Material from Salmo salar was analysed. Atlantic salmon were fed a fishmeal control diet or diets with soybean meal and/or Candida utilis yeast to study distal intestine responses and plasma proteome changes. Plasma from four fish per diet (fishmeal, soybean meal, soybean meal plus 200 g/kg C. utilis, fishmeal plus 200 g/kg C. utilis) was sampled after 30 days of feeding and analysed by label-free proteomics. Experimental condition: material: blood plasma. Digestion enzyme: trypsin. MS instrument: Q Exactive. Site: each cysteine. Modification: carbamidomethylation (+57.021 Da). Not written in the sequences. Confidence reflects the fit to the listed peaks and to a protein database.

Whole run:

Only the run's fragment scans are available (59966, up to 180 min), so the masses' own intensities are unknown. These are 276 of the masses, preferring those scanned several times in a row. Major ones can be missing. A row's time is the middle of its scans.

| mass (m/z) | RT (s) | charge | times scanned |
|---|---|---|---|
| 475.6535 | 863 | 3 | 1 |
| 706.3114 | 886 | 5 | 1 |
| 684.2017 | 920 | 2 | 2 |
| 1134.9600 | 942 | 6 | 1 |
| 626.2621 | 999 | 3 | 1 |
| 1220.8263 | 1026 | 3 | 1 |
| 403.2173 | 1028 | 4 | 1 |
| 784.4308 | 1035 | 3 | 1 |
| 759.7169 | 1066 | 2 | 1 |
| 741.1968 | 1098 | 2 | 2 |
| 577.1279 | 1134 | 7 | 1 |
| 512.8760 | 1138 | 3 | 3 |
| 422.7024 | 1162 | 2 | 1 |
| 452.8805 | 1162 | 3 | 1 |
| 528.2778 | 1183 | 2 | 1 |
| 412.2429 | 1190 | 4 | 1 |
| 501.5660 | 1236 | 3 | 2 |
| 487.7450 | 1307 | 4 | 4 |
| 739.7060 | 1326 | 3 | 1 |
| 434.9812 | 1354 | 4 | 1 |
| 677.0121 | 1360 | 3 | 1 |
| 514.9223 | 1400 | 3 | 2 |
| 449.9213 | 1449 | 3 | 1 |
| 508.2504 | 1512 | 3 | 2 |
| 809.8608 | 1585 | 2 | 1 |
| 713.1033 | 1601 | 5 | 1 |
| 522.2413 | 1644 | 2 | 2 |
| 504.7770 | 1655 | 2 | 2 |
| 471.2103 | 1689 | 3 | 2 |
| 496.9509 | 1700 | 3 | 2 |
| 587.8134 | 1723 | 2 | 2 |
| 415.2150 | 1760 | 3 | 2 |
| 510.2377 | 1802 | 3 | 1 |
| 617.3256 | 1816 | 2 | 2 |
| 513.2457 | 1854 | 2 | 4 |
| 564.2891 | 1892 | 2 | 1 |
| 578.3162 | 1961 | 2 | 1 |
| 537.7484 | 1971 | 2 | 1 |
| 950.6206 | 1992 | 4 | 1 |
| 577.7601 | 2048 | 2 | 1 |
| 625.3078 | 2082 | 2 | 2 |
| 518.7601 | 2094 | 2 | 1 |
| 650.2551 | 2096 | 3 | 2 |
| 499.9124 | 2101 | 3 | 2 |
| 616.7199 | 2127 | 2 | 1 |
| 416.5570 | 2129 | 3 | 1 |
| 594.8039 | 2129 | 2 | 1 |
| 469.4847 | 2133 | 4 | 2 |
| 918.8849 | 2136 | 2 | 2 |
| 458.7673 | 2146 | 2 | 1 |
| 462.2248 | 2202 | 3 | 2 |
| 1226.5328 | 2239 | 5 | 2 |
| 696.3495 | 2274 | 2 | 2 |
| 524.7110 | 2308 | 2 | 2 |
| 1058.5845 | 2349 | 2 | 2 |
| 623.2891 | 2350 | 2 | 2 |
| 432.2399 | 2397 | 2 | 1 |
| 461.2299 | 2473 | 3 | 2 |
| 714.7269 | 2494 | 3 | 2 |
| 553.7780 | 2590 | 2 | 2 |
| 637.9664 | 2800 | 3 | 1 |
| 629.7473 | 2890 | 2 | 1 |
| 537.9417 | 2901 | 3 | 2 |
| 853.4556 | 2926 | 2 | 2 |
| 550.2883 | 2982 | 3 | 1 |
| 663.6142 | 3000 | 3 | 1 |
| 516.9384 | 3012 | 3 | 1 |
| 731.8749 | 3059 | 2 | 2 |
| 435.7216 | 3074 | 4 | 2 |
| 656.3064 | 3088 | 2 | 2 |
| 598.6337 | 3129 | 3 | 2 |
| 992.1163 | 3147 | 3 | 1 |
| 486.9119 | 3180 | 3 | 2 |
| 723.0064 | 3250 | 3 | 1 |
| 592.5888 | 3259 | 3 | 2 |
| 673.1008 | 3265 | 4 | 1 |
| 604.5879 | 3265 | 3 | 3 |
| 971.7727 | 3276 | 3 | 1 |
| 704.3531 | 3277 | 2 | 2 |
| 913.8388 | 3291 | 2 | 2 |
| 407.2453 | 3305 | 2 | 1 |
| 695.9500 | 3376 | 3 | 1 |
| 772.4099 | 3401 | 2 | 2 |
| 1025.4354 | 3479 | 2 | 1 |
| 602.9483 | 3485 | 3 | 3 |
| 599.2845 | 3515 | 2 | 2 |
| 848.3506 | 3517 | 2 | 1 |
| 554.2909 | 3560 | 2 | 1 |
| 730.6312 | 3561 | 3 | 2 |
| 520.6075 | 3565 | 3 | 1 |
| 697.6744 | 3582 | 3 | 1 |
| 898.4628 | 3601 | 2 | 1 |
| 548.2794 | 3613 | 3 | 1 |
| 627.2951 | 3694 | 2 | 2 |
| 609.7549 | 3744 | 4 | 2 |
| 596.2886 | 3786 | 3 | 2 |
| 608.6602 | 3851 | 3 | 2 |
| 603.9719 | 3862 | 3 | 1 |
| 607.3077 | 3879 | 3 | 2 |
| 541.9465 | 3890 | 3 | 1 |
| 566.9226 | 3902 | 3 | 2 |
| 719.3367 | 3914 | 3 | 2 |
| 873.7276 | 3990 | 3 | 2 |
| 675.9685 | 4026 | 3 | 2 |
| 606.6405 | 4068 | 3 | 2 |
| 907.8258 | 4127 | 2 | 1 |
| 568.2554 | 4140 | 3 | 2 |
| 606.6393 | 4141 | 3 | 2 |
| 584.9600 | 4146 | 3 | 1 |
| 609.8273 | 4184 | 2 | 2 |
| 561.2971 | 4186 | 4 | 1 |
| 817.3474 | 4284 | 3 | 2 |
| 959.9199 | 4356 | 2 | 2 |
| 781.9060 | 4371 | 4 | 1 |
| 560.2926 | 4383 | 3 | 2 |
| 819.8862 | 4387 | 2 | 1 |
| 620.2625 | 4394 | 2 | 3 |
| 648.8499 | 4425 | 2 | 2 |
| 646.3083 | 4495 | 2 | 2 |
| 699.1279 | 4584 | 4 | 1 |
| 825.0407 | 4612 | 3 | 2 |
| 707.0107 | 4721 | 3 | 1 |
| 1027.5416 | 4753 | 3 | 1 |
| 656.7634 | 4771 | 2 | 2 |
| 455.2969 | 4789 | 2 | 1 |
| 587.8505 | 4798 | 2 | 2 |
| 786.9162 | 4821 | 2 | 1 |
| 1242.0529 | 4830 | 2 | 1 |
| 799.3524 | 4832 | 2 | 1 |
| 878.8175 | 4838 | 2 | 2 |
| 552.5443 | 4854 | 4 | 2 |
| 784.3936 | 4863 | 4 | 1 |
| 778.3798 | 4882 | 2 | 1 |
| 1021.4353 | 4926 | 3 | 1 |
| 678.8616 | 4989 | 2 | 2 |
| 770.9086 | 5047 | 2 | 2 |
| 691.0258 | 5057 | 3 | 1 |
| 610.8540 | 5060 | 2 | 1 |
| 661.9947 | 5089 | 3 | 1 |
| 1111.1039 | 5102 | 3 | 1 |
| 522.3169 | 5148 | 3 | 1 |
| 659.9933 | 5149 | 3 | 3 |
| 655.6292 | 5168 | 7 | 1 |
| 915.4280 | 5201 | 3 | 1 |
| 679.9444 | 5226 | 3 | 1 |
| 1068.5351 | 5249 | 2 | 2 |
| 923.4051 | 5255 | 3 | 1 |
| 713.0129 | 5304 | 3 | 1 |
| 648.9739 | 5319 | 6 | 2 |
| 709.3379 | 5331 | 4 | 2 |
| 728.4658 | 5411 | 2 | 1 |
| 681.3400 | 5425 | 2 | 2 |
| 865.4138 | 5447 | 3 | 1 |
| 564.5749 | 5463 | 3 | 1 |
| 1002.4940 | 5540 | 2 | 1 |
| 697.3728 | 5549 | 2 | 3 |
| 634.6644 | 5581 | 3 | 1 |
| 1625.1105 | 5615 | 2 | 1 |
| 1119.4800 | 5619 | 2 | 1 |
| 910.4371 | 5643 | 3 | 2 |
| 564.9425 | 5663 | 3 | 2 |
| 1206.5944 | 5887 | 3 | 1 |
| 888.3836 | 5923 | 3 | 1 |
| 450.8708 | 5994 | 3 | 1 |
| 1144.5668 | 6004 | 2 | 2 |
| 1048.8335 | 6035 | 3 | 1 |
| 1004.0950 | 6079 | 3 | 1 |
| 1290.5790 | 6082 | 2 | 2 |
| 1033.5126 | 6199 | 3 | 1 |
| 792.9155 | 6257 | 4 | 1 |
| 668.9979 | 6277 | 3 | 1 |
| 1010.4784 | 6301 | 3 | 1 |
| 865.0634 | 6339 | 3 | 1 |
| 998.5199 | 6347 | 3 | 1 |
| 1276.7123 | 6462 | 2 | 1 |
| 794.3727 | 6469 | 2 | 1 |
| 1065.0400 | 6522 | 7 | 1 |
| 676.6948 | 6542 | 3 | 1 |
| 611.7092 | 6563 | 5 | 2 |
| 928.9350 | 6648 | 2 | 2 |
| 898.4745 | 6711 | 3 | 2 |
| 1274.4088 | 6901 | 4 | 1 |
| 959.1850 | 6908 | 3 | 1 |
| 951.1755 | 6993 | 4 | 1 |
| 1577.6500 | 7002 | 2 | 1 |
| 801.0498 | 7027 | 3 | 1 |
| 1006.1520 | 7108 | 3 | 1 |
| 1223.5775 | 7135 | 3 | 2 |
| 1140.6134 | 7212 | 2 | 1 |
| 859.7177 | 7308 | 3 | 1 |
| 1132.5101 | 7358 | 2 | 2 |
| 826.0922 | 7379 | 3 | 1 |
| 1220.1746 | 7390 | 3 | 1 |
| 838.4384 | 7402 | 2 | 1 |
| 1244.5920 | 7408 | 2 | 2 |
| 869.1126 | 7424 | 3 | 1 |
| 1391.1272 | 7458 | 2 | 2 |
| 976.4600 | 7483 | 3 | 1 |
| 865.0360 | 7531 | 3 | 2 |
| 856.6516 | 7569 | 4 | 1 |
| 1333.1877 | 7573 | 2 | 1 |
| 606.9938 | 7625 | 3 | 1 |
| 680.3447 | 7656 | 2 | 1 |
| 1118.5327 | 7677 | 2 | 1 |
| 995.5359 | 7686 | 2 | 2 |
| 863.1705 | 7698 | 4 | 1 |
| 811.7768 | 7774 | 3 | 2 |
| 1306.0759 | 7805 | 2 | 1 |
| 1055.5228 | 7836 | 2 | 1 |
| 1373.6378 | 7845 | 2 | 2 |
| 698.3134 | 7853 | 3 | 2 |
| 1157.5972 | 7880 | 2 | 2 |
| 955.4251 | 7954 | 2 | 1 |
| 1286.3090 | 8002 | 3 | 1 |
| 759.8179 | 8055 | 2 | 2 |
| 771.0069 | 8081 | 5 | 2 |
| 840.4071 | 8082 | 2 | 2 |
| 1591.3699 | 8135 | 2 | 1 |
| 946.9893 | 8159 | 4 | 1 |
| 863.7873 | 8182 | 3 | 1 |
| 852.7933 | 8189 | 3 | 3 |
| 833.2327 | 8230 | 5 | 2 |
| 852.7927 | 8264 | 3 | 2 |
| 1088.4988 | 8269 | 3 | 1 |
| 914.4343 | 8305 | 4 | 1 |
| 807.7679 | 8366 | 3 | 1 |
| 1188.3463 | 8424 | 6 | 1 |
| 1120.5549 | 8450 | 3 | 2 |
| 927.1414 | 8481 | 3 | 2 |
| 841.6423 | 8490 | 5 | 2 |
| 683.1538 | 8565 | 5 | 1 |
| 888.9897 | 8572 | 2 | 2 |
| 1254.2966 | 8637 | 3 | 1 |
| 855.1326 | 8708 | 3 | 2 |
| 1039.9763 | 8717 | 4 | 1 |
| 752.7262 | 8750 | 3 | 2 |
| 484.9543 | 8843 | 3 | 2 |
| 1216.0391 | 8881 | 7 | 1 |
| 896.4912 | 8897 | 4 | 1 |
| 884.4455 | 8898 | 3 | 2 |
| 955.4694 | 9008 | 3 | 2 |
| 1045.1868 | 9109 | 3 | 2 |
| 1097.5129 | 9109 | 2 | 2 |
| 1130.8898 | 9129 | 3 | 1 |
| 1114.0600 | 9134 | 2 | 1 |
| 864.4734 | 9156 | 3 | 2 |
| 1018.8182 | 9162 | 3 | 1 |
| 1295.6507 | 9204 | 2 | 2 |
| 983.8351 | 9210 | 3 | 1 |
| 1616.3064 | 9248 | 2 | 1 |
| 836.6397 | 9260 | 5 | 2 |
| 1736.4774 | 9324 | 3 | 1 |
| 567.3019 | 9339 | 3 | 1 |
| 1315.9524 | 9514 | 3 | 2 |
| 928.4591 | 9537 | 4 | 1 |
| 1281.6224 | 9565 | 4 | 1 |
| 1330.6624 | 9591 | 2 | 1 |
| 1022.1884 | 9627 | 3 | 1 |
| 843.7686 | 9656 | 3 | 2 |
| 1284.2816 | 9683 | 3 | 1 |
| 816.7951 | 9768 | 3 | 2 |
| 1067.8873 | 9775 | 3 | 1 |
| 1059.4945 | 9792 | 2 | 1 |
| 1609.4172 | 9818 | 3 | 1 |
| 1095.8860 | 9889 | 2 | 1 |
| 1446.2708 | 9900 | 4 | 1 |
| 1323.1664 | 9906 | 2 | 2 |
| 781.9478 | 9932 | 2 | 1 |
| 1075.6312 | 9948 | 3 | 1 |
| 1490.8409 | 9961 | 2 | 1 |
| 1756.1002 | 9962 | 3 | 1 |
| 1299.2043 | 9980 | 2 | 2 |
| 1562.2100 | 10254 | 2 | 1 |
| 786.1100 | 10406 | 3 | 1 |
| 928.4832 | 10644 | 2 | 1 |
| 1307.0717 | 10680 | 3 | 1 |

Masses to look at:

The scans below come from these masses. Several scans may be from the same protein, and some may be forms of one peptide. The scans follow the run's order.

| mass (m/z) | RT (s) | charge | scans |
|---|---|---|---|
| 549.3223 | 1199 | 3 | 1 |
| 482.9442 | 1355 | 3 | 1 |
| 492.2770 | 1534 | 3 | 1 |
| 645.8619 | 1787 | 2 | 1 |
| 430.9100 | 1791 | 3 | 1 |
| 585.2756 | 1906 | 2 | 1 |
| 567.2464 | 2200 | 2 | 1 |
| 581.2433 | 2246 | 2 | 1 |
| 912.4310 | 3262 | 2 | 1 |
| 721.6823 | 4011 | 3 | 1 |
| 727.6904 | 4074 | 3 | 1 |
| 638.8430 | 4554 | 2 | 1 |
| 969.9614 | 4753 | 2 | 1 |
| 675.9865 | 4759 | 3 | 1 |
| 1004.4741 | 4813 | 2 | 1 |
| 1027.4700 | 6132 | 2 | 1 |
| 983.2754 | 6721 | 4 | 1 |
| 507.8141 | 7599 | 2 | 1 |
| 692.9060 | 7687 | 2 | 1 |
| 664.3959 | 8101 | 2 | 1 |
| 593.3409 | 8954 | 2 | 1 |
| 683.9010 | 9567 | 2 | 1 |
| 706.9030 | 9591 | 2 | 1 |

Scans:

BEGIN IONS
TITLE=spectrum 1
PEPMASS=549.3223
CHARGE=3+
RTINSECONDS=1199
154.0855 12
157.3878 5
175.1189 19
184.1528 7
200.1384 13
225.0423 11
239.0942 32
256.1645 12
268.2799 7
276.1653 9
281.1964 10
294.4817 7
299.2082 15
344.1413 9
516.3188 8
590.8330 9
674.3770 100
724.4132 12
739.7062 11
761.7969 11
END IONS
Peptide call: AKVPAHAVITRPETR (more likely than not, 80%)
Ion assignments: y1 (175.12), b2 (200.14), y2 (276.17), b3-H2O (281.20), b3 (299.21), y12^2+ (674.38)

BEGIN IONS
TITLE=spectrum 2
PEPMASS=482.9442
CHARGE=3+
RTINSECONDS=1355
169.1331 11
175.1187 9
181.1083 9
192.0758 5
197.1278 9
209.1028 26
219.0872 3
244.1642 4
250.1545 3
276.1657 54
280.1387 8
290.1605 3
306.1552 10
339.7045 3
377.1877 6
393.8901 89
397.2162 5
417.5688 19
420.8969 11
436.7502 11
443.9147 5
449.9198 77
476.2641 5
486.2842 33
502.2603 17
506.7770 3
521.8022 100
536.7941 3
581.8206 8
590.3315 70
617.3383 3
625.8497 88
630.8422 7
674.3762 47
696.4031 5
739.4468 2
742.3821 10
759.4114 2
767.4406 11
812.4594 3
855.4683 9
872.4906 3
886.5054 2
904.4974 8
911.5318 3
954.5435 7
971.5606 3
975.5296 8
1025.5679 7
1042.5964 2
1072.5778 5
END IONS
Peptide call: VPAHAVITRPETR (almost certain, 99%)
Ion assignments: a2 (169.13), y1 (175.12), internal AH-CO (181.11), b2 (197.13), internal AH (209.10), b3-H2O (250.15), y2 (276.17), internal AHA (280.14), internal PAH (306.16), y10^3+ (393.89), y11^3+ (417.57), y7^2+ (436.75), y12^3+ (449.92), b5 (476.26), y8^2+ (486.28), y4 (502.26), y10-NH3^2+ (581.82), y10^2+ (590.33), y11-NH3^2+ (617.34), y11^2+ (625.85), y12^2+ (674.38), y6-NH3 (742.38), y6 (759.41), y7-NH3 (855.47), y7 (872.49), y8 (971.56), y9-NH3 (1025.57)

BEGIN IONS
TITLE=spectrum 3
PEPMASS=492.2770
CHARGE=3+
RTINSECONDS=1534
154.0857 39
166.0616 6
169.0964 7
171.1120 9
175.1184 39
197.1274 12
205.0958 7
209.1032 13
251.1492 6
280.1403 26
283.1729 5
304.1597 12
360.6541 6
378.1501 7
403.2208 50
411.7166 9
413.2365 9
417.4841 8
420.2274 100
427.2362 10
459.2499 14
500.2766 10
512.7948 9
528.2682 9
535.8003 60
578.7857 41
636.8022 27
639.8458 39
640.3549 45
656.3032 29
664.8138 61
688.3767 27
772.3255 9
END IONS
Peptide call: VPAHAVITRPET[Formyl]R (less likely, 35%)
Ion assignments: y1 (175.12), b2 (197.13), internal AHA (280.14), y2 (304.16), y10^3+ (403.22), y12^3+ (459.25), y8^2+ (500.28), b10-H2O^2+ (512.79), y9^2+ (535.80), y11^2+ (639.85), y12^2+ (688.38)

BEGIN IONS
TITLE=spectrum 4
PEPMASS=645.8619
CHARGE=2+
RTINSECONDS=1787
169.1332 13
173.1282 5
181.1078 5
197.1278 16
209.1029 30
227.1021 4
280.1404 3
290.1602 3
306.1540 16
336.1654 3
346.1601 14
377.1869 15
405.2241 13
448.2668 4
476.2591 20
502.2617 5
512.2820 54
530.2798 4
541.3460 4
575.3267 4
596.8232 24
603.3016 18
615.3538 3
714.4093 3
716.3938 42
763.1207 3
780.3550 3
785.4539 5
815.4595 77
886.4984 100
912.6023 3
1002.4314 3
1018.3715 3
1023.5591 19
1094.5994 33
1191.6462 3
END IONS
Compared with scan 2, this peptide measures about 156.10 Da lighter. The peaks in common include scan 2's b2 and b5. Shifted by that mass, divided by the ion's charge: that scan's y4 to 346.16 (y3 here), y6 to 603.30 (y5 here), y7 to 716.39 (y6 here), y8 to 815.46 (y7 here), y10^2+ to 512.28 (y9^2+ here).
Peptide call: VPAHAVITRPET (almost certain, 99%)
Ion assignments: a2 (169.13), internal AH-CO (181.11), b2 (197.13), internal AH (209.10), internal PE (227.10), internal AHA (280.14), internal PAH (306.15), y3 (346.16), b4 (405.22), a5 (448.27), b5 (476.26), y4 (502.26), y9^2+ (512.28), b6 (575.33), y5 (603.30), y6 (716.39), y7 (815.46), y8 (886.50), y9 (1023.56), y10 (1094.60), y11 (1191.65)

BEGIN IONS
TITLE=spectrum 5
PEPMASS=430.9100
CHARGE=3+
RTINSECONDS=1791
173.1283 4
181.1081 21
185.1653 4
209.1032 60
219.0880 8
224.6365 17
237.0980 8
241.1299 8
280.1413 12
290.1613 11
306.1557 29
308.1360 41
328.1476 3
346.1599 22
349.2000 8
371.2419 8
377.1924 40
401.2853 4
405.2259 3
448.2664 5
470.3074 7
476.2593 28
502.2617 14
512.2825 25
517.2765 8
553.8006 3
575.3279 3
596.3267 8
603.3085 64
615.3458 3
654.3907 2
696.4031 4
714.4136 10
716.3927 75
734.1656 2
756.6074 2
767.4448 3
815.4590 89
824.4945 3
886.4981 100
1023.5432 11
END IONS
The same neutral mass as scan 4, at another charge and at about the same time. Recurring here: scan 4's b6, y3, y4, y5, y6, y7, y8 and y9^2+.
Peptide call: VPAHAVITRPET (almost certain, 99%)
Ion assignments: internal AH-CO (181.11), internal AH (209.10), internal AHA (280.14), internal PAH (306.16), y3-H2O (328.15), y3 (346.16), internal ITR (371.24), internal PAHA (377.19), b4 (405.23), a5 (448.27), internal VITR (470.31), b5 (476.26), y4 (502.26), y9^2+ (512.28), b6 (575.33), y11^2+ (596.33), y5 (603.31), y6 (716.39), y7 (815.46), y8 (886.50)

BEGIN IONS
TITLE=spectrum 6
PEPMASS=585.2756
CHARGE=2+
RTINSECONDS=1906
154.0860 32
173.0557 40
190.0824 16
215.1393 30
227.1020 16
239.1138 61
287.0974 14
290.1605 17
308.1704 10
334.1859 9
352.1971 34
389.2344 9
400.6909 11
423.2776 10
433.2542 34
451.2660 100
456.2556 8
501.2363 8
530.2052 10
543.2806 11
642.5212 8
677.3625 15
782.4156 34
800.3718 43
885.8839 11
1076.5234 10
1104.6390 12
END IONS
Peptide call: HTIVPESTDGN (almost certain, 99%)
Ion assignments: y2-NH3 (173.06), y2 (190.08), internal TI (215.14), internal PE (227.10), b2 (239.11), y3-H2O (287.10), b3-H2O (334.19), b3 (352.20), b4-H2O (433.25), b4 (451.27), internal PESTD (530.21), b6 (677.36)

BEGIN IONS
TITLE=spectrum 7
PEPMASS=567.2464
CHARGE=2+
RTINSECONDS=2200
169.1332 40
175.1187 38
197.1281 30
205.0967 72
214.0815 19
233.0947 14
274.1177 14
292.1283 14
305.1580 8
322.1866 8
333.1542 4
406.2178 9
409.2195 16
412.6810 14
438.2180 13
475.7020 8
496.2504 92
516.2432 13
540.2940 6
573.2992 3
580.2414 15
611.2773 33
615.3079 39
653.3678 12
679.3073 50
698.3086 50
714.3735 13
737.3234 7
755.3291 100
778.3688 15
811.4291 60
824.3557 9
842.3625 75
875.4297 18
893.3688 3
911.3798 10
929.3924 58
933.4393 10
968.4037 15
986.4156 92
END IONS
Peptide call: FGSSGSDSSFR (almost certain, 99%)
Ion assignments: y1 (175.12), b2 (205.10), b3-H2O (274.12), b3 (292.13), y2-NH3 (305.16), y2 (322.19), y3 (409.22), y8-H2O^2+ (412.68), y4 (496.25), y5 (611.28), y6 (698.31), y7-H2O (737.32), y7 (755.33), y8-H2O (824.36), y8 (842.36), y9-H2O (911.38), y9 (929.39), y10-H2O (968.40), y10 (986.42)

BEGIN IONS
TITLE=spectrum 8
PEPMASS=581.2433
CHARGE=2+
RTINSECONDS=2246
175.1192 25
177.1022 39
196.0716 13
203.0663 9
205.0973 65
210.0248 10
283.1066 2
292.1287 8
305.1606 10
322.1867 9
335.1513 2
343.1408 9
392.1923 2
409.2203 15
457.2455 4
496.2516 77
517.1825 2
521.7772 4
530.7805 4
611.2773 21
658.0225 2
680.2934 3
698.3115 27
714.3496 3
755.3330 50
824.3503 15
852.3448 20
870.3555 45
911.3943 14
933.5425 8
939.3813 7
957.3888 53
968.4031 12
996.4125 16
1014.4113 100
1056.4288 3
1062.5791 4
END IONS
Relative to scan 7, the neutral mass is about 27.99 Da heavier. Recurring here: scan 7's b3, y1, y2, y3, y4, y5, y6 and y7. Shifted by that mass: that scan's y8 to 870.36, y9 to 957.39, y10 to 1014.41.
Peptide call: FGSS[Formyl]GSDSSFR (highly likely, 90%)
Ion assignments: y1 (175.12), a2 (177.10), internal SS[Formyl] (203.07), b2 (205.10), b3 (292.13), y2-NH3 (305.16), y2 (322.19), y3-NH3 (392.19), y3 (409.22), y4 (496.25), y5 (611.28), y6-H2O (680.29), y6 (698.31), y7 (755.33), y8-H2O (852.34), y8 (870.36), y9-H2O (939.38), y9 (957.39), y10-H2O (996.41), y10 (1014.41)

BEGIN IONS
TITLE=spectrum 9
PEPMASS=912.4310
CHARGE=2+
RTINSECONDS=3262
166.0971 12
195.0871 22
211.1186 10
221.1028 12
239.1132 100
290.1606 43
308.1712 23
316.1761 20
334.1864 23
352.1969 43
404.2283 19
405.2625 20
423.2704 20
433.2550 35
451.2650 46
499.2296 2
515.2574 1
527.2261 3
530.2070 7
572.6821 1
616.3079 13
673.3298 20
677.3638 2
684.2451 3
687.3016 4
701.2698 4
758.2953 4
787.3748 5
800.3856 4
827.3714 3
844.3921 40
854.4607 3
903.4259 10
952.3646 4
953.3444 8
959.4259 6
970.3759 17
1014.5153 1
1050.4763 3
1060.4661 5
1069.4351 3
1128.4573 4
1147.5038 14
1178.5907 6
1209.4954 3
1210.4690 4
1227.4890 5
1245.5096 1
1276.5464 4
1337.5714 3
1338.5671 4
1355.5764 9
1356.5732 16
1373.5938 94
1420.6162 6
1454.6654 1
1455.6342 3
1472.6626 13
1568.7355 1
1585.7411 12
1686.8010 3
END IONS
Relative to scan 6, the neutral mass is about 654.31 Da heavier. The peaks in common include that scan's b2, b3, b4 and b6. Shifted by that mass: scan 6's y2 to 844.39 (y8 here).
Peptide call: HTIVPESTDGNGPDWAK (almost certain, 99%)
Ion assignments: a2 (211.12), b2-H2O (221.10), b2 (239.11), b3-H2O (334.19), b3 (352.20), y3 (404.23), a4 (423.27), b4-H2O (433.26), b4 (451.27), internal PESTD (530.21), y5 (616.31), y6 (673.33), b6 (677.36), y13^2+ (687.30), y7 (787.37), y8-NH3 (827.37), y8 (844.39), precursor-H2O^2+ (903.43), y9 (959.43), y10 (1060.47), y11 (1147.50), y12 (1276.55), y13-H2O (1355.58), y13-NH3 (1356.57), y13 (1373.59), y14-H2O (1454.67), y14-NH3 (1455.63), y14 (1472.66), y15 (1585.74), y16 (1686.80)

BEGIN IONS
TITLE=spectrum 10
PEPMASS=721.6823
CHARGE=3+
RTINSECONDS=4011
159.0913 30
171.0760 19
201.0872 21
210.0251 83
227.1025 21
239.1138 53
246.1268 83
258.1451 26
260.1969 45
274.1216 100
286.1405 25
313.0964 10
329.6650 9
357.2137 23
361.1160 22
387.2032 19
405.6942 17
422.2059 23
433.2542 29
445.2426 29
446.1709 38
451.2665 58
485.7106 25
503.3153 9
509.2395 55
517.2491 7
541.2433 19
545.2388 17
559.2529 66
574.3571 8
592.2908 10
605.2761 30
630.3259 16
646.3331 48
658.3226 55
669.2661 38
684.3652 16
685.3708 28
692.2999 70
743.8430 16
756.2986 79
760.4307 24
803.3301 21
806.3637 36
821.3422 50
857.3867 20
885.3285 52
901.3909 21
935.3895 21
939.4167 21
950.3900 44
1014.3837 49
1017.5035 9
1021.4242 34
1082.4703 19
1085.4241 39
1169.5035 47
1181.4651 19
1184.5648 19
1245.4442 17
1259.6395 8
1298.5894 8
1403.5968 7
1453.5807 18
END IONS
Peptide call: HTIVPESTDGN[Ammonia-loss]GPDWAKDLK (less likely, 35%)
Ion assignments: immonium W (159.09), b2 (239.11), y2 (260.20), y3-H2O (357.21), b4-H2O (433.25), b4 (451.27), y4 (503.32), y5 (574.36), y11^2+ (592.29), y14^2+ (743.84), y6 (760.43), y12 (1298.59), b14 (1403.60)

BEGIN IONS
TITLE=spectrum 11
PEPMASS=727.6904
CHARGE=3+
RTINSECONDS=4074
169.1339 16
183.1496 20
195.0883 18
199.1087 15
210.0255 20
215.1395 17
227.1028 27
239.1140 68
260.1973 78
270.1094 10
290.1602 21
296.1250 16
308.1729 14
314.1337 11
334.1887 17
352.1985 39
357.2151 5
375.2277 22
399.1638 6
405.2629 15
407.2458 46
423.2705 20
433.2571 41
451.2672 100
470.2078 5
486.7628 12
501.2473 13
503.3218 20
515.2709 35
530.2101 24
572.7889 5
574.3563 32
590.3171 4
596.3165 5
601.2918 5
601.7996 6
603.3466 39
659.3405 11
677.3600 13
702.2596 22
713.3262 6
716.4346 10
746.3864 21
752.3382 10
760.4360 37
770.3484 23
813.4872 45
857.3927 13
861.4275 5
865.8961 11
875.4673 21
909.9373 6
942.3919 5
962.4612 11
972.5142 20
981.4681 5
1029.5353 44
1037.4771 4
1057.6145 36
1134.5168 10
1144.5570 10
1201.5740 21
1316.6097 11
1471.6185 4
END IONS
Against scan 9, this peptide measures about 357.20 Da heavier. Recurring here: scan 9's b2, b3, b4 and b6. Shifted by that mass, divided by the ion's charge: scan 9's y7 to 1144.56 (y10 here), y8 to 1201.57 (y11 here), y9 to 1316.61 (y12 here), y13^2+ to 865.90 (y16^2+ here).
Peptide call: HTIVPESTDGN[Deamidated]GPDWAKDLK (almost certain, 99%)
Ion assignments: internal PE-CO (199.11), internal TI (215.14), internal PE (227.10), b2 (239.11), y2 (260.20), internal N[Deamidated]GP (270.11), internal PES-H2O (296.13), internal PES (314.13), b3-H2O (334.19), b3 (352.20), y3-H2O (357.22), y3 (375.23), internal PDW (399.16), a4 (423.27), b4-H2O (433.26), b4 (451.27), y8^2+ (486.76), internal DWAK (501.25), y4 (503.32), y9^2+ (515.27), internal PESTD (530.21), y10^2+ (572.79), y5 (574.36), y11^2+ (601.29), b6 (677.36), internal PDWAKD (713.33), b7-H2O (746.39), y6 (760.44), y16-NH3^2+ (857.39), y16^2+ (865.90), y7 (875.47), b9-H2O (962.46), y8 (972.51), y9 (1029.54), b10 (1037.48), b11-H2O (1134.52), y10 (1144.56), y11 (1201.57), y12 (1316.61)

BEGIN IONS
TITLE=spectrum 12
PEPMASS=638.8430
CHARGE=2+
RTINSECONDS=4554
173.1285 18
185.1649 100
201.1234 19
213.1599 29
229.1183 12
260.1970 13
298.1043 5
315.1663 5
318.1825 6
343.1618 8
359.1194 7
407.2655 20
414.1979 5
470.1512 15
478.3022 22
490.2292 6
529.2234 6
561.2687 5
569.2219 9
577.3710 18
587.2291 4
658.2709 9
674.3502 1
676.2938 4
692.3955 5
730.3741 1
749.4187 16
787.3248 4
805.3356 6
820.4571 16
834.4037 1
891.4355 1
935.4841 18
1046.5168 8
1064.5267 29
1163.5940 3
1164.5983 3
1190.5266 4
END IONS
Peptide call: LVEDAGDVAFIK (almost certain, 99%)
Ion assignments: a2 (185.16), internal VE-CO (201.12), b2 (213.16), internal VE (229.12), y2 (260.20), internal VAF (318.18), internal AGDV (343.16), internal DAGD (359.12), y3 (407.27), y4 (478.30), y5 (577.37), y6 (692.40), y7 (749.42), y8 (820.46), y9 (935.48), y10-H2O (1046.52), y10 (1064.53), y11 (1163.59), y11 13C (1164.60)

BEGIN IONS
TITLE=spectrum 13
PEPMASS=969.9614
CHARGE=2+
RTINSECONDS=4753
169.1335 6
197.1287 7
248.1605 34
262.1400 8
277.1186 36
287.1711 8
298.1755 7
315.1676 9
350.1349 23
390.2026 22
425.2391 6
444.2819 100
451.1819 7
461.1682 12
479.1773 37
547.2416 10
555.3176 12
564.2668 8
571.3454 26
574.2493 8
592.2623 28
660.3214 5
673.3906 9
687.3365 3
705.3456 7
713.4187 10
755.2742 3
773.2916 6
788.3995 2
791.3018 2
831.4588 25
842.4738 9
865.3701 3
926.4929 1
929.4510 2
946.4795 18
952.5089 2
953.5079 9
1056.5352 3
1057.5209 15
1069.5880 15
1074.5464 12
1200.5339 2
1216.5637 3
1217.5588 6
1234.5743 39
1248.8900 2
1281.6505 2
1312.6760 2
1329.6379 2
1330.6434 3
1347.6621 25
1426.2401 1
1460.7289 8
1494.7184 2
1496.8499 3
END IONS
Peptide call: SDFELLCQDGTTQPVTK (almost certain, 99%)
Ion assignments: internal PV-CO (169.13), internal PV (197.13), y2 (248.16), internal FE (277.12), internal PVT (298.18), b3 (350.13), internal FEL (390.20), y4 (444.28), a4 (451.18), b4-H2O (461.17), b4 (479.18), y5-NH3 (555.32), a5 (564.27), b5-H2O (574.25), b5 (592.26), y6 (673.39), b6-H2O (687.34), b6 (705.35), y8 (831.46), b7 (865.37), y9-NH3 (929.45), y9 (946.48), y10-H2O (1056.54), y10-NH3 (1057.52), y10 (1074.55), y11-H2O (1216.56), y11 (1234.57), y12-H2O (1329.64), y12-NH3 (1330.64), y12 (1347.66)

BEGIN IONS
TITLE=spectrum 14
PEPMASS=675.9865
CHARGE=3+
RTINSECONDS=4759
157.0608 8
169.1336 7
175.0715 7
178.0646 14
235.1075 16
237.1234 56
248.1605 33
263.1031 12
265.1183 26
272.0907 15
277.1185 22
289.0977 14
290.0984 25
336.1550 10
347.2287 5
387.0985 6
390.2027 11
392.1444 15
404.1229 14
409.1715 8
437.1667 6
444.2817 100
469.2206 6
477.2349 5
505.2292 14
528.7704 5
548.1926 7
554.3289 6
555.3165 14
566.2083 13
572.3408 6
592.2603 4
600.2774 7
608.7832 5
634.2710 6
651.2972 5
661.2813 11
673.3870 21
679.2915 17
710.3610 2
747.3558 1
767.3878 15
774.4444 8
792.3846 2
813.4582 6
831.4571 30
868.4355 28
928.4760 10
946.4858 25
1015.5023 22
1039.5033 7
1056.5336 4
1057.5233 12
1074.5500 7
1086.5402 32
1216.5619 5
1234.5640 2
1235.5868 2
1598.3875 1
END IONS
Against scan 13, the neutral mass is about 87.03 Da heavier. Shared peaks include that scan's y2, y4, y6, y8, y9, y10 and y11. Shifted by that mass: that scan's b3 to 437.17 (b4 here), b4 to 566.21 (b5 here), b5 to 679.29 (b6 here), b6 to 792.38 (b7 here).
Peptide call: SSDFELLCQDGTTQPVTK (almost certain, 99%)
Ion assignments: b2-H2O (157.06), b2 (175.07), internal DF-CO (235.11), y2 (248.16), internal DF (263.10), b3-H2O (272.09), internal FE (277.12), internal CQ (289.10), b3 (290.10), y3 (347.23), internal FEL (390.20), internal DFE (392.14), internal CQD (404.12), a4 (409.17), b4 (437.17), y4 (444.28), internal DFEL (505.23), y10-H2O^2+ (528.77), y5-H2O (554.33), y5-NH3 (555.32), b5 (566.21), y5 (572.34), y11-H2O^2+ (608.78), a6 (651.30), b6-H2O (661.28), y6 (673.39), b6 (679.29), b7 (792.38), y8 (831.46), y9-H2O (928.48), y9 (946.49), y10-H2O (1056.53), y10-NH3 (1057.52), y10 (1074.55), y11-H2O (1216.56), y11 (1234.56)
Likely co-fragmented peptide: TYAFTGQIYMR/2 at m/z 675.83, with b2 (265.12), b3 (336.16), y3 (469.22), y5 (710.36), y6 (767.39), y7 (868.44), y8 (1015.50), y9 (1086.54)

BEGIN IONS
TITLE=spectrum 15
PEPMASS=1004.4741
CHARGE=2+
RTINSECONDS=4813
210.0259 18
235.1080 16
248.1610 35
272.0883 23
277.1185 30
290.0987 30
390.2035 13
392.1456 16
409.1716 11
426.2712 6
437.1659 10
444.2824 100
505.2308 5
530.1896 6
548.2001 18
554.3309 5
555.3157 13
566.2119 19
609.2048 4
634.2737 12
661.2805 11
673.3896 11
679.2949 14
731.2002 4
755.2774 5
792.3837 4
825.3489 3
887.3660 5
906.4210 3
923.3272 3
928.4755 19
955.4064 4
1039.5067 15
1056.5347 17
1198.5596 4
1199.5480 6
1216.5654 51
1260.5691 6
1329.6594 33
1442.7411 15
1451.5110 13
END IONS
Compared with scan 14, this peptide measures about 18.00 Da lighter. Shared peaks include scan 14's b3, b4, b5, b6, b7, y2, y4 and y6. Shifted by that mass: that scan's y9 to 928.48, y10 to 1056.53, y11 to 1216.57.
Peptide call: SSDFELLCQD[Dehydrated]GTTQPVTK (more likely than not, 65%) / SSDFELLCQDGT[Dehydrated]TQPVTK (less likely, 20%)
Ion assignments, taking the likeliest candidate: y2 (248.16), b3-H2O (272.09), internal FE (277.12), b3 (290.10), internal FEL (390.20), internal DFE (392.15), a4 (409.17), y4-H2O (426.27), b4 (437.17), y4 (444.28), internal DFEL (505.23), b5-H2O (548.20), y5-H2O (554.33), y5-NH3 (555.32), b5 (566.21), b6-H2O (661.28), y6 (673.39), b6 (679.29), b7 (792.38), y9 (928.48), y10-NH3 (1039.51), y10 (1056.53), y11-H2O (1198.56), y11-NH3 (1199.55), y11 (1216.57), y12 (1329.66), y13 (1442.74)

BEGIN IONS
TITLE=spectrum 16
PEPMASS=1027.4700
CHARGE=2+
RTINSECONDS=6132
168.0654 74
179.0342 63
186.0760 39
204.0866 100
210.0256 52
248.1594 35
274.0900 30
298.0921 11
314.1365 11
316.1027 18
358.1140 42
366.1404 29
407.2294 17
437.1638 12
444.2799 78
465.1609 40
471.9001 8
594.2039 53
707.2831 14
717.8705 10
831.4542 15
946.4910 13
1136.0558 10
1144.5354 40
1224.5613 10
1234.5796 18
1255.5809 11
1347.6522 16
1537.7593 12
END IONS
Peptide call: [Formyl]-SSDFELLCQDGTTQPVTK (less likely, 25%) / S[Formyl]SDFELLCQDGTTQPVTK (less likely, 5%) / SS[Formyl]DFELLCQDGTTQPVTK (less likely, 5%)
Ion assignments, taking the likeliest candidate: y2 (248.16), a4 (437.16), y4 (444.28), b4 (465.16), b5 (594.20), b6 (707.28), y8 (831.45), y9 (946.49), y11 (1234.58), y12 (1347.65)

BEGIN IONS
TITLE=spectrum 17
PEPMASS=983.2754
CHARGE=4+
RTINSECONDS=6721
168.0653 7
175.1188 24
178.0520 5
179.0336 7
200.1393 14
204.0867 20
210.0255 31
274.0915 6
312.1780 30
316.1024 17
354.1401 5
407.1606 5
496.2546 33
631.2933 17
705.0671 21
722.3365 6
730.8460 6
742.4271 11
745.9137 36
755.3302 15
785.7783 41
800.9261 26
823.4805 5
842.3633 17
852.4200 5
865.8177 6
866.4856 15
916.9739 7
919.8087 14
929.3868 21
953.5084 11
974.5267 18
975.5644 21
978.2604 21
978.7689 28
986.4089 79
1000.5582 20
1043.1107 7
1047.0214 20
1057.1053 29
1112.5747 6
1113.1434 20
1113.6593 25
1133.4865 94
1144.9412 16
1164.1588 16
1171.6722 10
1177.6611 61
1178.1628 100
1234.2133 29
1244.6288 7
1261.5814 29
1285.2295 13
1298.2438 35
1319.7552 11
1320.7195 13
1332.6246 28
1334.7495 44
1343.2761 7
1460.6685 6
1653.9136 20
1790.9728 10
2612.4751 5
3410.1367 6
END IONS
Peptide call: VPAHAVITRPETRGDVVSILLELQAKFGSSGSDSSFR at M+3 (highly likely, 90%)
Ion assignments: y1 (175.12), internal AK (200.14), y4 (496.25), y12^2+ (631.29), y14-NH3^2+ (722.34), y14^2+ (730.85), b21^3+ (742.43), y7 (755.33), b15^2+ (800.93), y8 (842.36), b24^3+ (865.82), y9 (929.39), precursor-NH3^4+ (978.26), y10 (986.41), b21^2+ (1113.14), y11 (1133.49), b11 (1171.67), b22^2+ (1177.66), b22^2+ 13C (1178.16), b23^2+ (1234.21), y12 (1261.58), b24^2+ (1298.24), y13 (1332.62), y14 (1460.67)

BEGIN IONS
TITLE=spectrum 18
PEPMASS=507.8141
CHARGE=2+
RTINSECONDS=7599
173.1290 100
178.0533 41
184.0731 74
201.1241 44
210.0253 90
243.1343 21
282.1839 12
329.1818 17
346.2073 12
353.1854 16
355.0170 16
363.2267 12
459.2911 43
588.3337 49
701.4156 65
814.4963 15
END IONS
Peptide call: SILLELQAK (almost certain, 99%)
Ion assignments: a2 (173.13), b2 (201.12), internal LE (243.13), y3-NH3 (329.18), y3 (346.21), y4 (459.29), y5 (588.33), y6 (701.42), y7 (814.50)

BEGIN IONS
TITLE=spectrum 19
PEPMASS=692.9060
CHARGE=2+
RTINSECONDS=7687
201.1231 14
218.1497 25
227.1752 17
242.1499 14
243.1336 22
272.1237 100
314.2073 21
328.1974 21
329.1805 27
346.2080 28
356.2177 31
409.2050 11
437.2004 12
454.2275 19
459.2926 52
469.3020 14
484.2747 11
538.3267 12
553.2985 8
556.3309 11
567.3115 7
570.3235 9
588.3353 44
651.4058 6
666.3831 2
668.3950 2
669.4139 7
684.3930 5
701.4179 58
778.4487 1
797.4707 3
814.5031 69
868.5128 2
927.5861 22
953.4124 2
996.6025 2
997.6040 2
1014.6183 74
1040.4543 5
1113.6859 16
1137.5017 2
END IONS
Relative to scan 18, the neutral mass is about 370.18 Da heavier. Shared peaks include scan 18's y3, y4, y5, y6 and y7.
Peptide call: GDVVSILLELQAK (almost certain, 99%)
Ion assignments: y2-NH3 (201.12), y2 (218.15), internal IL (227.18), internal LQ (242.15), internal LE (243.13), b3 (272.12), internal SIL (314.21), y3-H2O (328.20), y3-NH3 (329.18), y3 (346.21), internal LLE (356.22), y4 (459.29), internal ILLE (469.30), internal LELQ (484.27), b6-H2O (553.30), y5-H2O (570.32), y5 (588.34), b7-H2O (666.38), b7 (684.39), y6 (701.42), b8 (797.47), y7 (814.50), y8 (927.59), y9-H2O (996.60), y9 (1014.62), y10 (1113.69)

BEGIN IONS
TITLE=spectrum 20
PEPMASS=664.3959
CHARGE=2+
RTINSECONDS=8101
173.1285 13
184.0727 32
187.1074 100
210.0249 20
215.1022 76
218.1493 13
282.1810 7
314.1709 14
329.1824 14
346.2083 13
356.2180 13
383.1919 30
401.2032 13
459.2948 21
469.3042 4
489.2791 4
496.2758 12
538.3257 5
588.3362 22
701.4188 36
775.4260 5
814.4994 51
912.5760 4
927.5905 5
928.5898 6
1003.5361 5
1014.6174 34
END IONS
Compared with scan 19, the neutral mass is about 57.02 Da lighter. Shared peaks include scan 19's y2, y3, y4, y5, y6, y7, y8 and y9. Shifted by that mass: scan 19's b3 to 215.10 (b2 here).
Peptide call: DVVSILLELQAK (almost certain, 99%)
Ion assignments: a2 (187.11), b2 (215.10), y2 (218.15), b3 (314.17), y3-NH3 (329.18), y3 (346.21), internal LLE (356.22), b4-H2O (383.19), b4 (401.20), y4 (459.29), internal ILLE (469.30), b5-H2O (496.28), y5 (588.34), y6 (701.42), y7 (814.50), y8 (927.59), y8 13C (928.59), y9 (1014.62)

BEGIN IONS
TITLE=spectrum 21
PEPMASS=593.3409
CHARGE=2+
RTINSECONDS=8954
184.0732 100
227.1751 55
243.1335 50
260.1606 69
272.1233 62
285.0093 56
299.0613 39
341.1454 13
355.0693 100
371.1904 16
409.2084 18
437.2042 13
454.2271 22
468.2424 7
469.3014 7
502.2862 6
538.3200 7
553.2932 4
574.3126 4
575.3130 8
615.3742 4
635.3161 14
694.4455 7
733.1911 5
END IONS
Compared with scan 19, this peptide measures about 199.13 Da lighter. The peaks in common include that scan's b3. Moved by the same mass: that scan's y4 to 260.16 (y2 here), y6 to 502.29 (y4 here), y7 to 615.37 (y5 here).
Peptide call: GDVVSILLELQ (almost certain, 99%)
Ion assignments: y2-NH3 (243.13), y2 (260.16), b3 (272.12), b4 (371.19), internal ILLE (469.30), y4 (502.29), b6-H2O (553.29), y5 (615.37)

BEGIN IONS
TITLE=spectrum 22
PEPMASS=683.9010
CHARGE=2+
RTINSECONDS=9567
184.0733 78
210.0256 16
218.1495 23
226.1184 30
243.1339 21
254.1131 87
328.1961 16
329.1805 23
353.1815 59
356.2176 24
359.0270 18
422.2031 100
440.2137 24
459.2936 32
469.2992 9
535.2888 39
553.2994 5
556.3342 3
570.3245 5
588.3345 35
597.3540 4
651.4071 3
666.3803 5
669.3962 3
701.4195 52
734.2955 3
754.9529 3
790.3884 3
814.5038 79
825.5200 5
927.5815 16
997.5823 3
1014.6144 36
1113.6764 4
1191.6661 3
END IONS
Relative to scan 19, this peptide measures about 18.01 Da lighter. The peaks in common include that scan's y2, y4, y5, y6, y7, y8, y9 and y10. Shifted by that mass: that scan's b3 to 254.11, b7 to 666.38.
Peptide call: GD[Dehydrated]VVSILLELQAK (highly likely, 85%)
Ion assignments: y2 (218.15), a3 (226.12), internal LE (243.13), b3 (254.11), y3-H2O (328.20), y3-NH3 (329.18), b4 (353.18), internal LLE (356.22), b5-H2O (422.20), b5 (440.21), y4 (459.29), internal ILLE (469.30), b6-H2O (535.29), b6 (553.30), y5-H2O (570.32), y5 (588.33), b7 (666.38), y6 (701.42), y7 (814.50), y8 (927.58), y9-NH3 (997.58), y9 (1014.61), y10 (1113.68)

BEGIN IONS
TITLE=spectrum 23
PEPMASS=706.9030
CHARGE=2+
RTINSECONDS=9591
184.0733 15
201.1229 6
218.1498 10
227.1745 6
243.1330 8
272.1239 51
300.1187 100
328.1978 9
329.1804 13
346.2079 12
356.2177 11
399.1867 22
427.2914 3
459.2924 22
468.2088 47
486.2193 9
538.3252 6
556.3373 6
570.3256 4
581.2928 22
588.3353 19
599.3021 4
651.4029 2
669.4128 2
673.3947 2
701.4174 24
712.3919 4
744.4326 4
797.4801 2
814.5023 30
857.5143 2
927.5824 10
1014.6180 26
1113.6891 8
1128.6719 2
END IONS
Compared with scan 19, this peptide measures about 27.99 Da heavier. The peaks in common include scan 19's y3, y4, y5, y6, y7, y8, y9 and y10. Moved by the same mass: that scan's b3 to 300.12, b7 to 712.39.
Peptide call: [Formyl]-GDVVSILLELQAK (highly likely, 90%)
Ion assignments: y2-NH3 (201.12), y2 (218.15), internal IL (227.17), internal LE (243.13), a3 (272.12), b3 (300.12), y3-H2O (328.20), y3-NH3 (329.18), y3 (346.21), internal LLE (356.22), b4 (399.19), internal SILL (427.29), y4 (459.29), b5-H2O (468.21), b5 (486.22), y5-H2O (570.33), b6-H2O (581.29), y5 (588.34), b6 (599.30), y6 (701.42), b7 (712.39), y7-NH3 (797.48), y7 (814.50), y8 (927.58), y9 (1014.62), y10 (1113.69)

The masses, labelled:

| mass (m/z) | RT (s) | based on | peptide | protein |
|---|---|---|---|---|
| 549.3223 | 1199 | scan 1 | AKVPAHAVITRPETR (uncertain) | tf1 (or a close relative), if the peptide is right |
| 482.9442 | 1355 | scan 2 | VPAHAVITRPETR | tf1 (or a close relative) |
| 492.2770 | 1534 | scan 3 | VPAHAVITRPET[Formyl]R (only a guess) | tf1 (or a close relative), if the peptide is right |
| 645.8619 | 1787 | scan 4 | VPAHAVITRPET | tf1 (or a close relative) |
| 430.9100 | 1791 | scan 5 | VPAHAVITRPET | tf1 (or a close relative) |
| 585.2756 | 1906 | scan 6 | HTIVPESTDGN | tf1 (or a close relative) |
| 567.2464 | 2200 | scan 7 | FGSSGSDSSFR | tf1 (or a close relative) |
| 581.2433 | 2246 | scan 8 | FGSS[Formyl]GSDSSFR | tf1 (or a close relative) |
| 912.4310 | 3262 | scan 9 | HTIVPESTDGNGPDWAK | tf1 (or a close relative) |
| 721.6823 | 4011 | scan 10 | HTIVPESTDGN[Ammonia-loss]GPDWAKDLK (only a guess) | tf1 (or a close relative), if the peptide is right |
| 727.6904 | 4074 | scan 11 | HTIVPESTDGN[Deamidated]GPDWAKDLK | tf1 (or a close relative) |
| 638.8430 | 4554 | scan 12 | LVEDAGDVAFIK | tf1 (or a close relative) |
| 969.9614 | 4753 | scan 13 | SDFELLCQDGTTQPVTK | tf1 (or a close relative) |
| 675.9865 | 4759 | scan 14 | SSDFELLCQDGTTQPVTK | tf1 (or a close relative) |
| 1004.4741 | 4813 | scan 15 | SSDFELLCQD[Dehydrated]GTTQPVTK (site uncertain) | tf1 (or a close relative) |
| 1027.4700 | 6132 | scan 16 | [Formyl]-SSDFELLCQDGTTQPVTK (only a guess) | tf1 (or a close relative), if the peptide is right |
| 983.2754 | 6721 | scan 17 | VPAHAVITRPETRGDVVSILLELQAKFGSSGSDSSFR at M+3 | tf1 (or a close relative) |
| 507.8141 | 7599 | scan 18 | SILLELQAK | tf1 (or a close relative) |
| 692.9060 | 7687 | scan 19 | GDVVSILLELQAK | tf1 (or a close relative) |
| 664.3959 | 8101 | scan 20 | DVVSILLELQAK | tf1 (or a close relative) |
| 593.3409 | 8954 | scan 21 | GDVVSILLELQ | tf1 (or a close relative) |
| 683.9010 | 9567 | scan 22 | GD[Dehydrated]VVSILLELQAK | tf1 (or a close relative) |
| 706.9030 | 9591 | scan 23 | [Formyl]-GDVVSILLELQAK | tf1 (or a close relative) |

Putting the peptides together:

- Scans 2, 4, 5, 6, 7, 8, 9, 11, 12, 13, 14, 15, 17, 18, 19, 20, 21, 22 and 23: 14 peptides of Serotransferrin-1 (tf1, P80426). These scans cover residues 530-579 and 588-624 of its 690 residues. Each could also come from a close relative. Scans 1, 3, 10 and 16 may belong here too.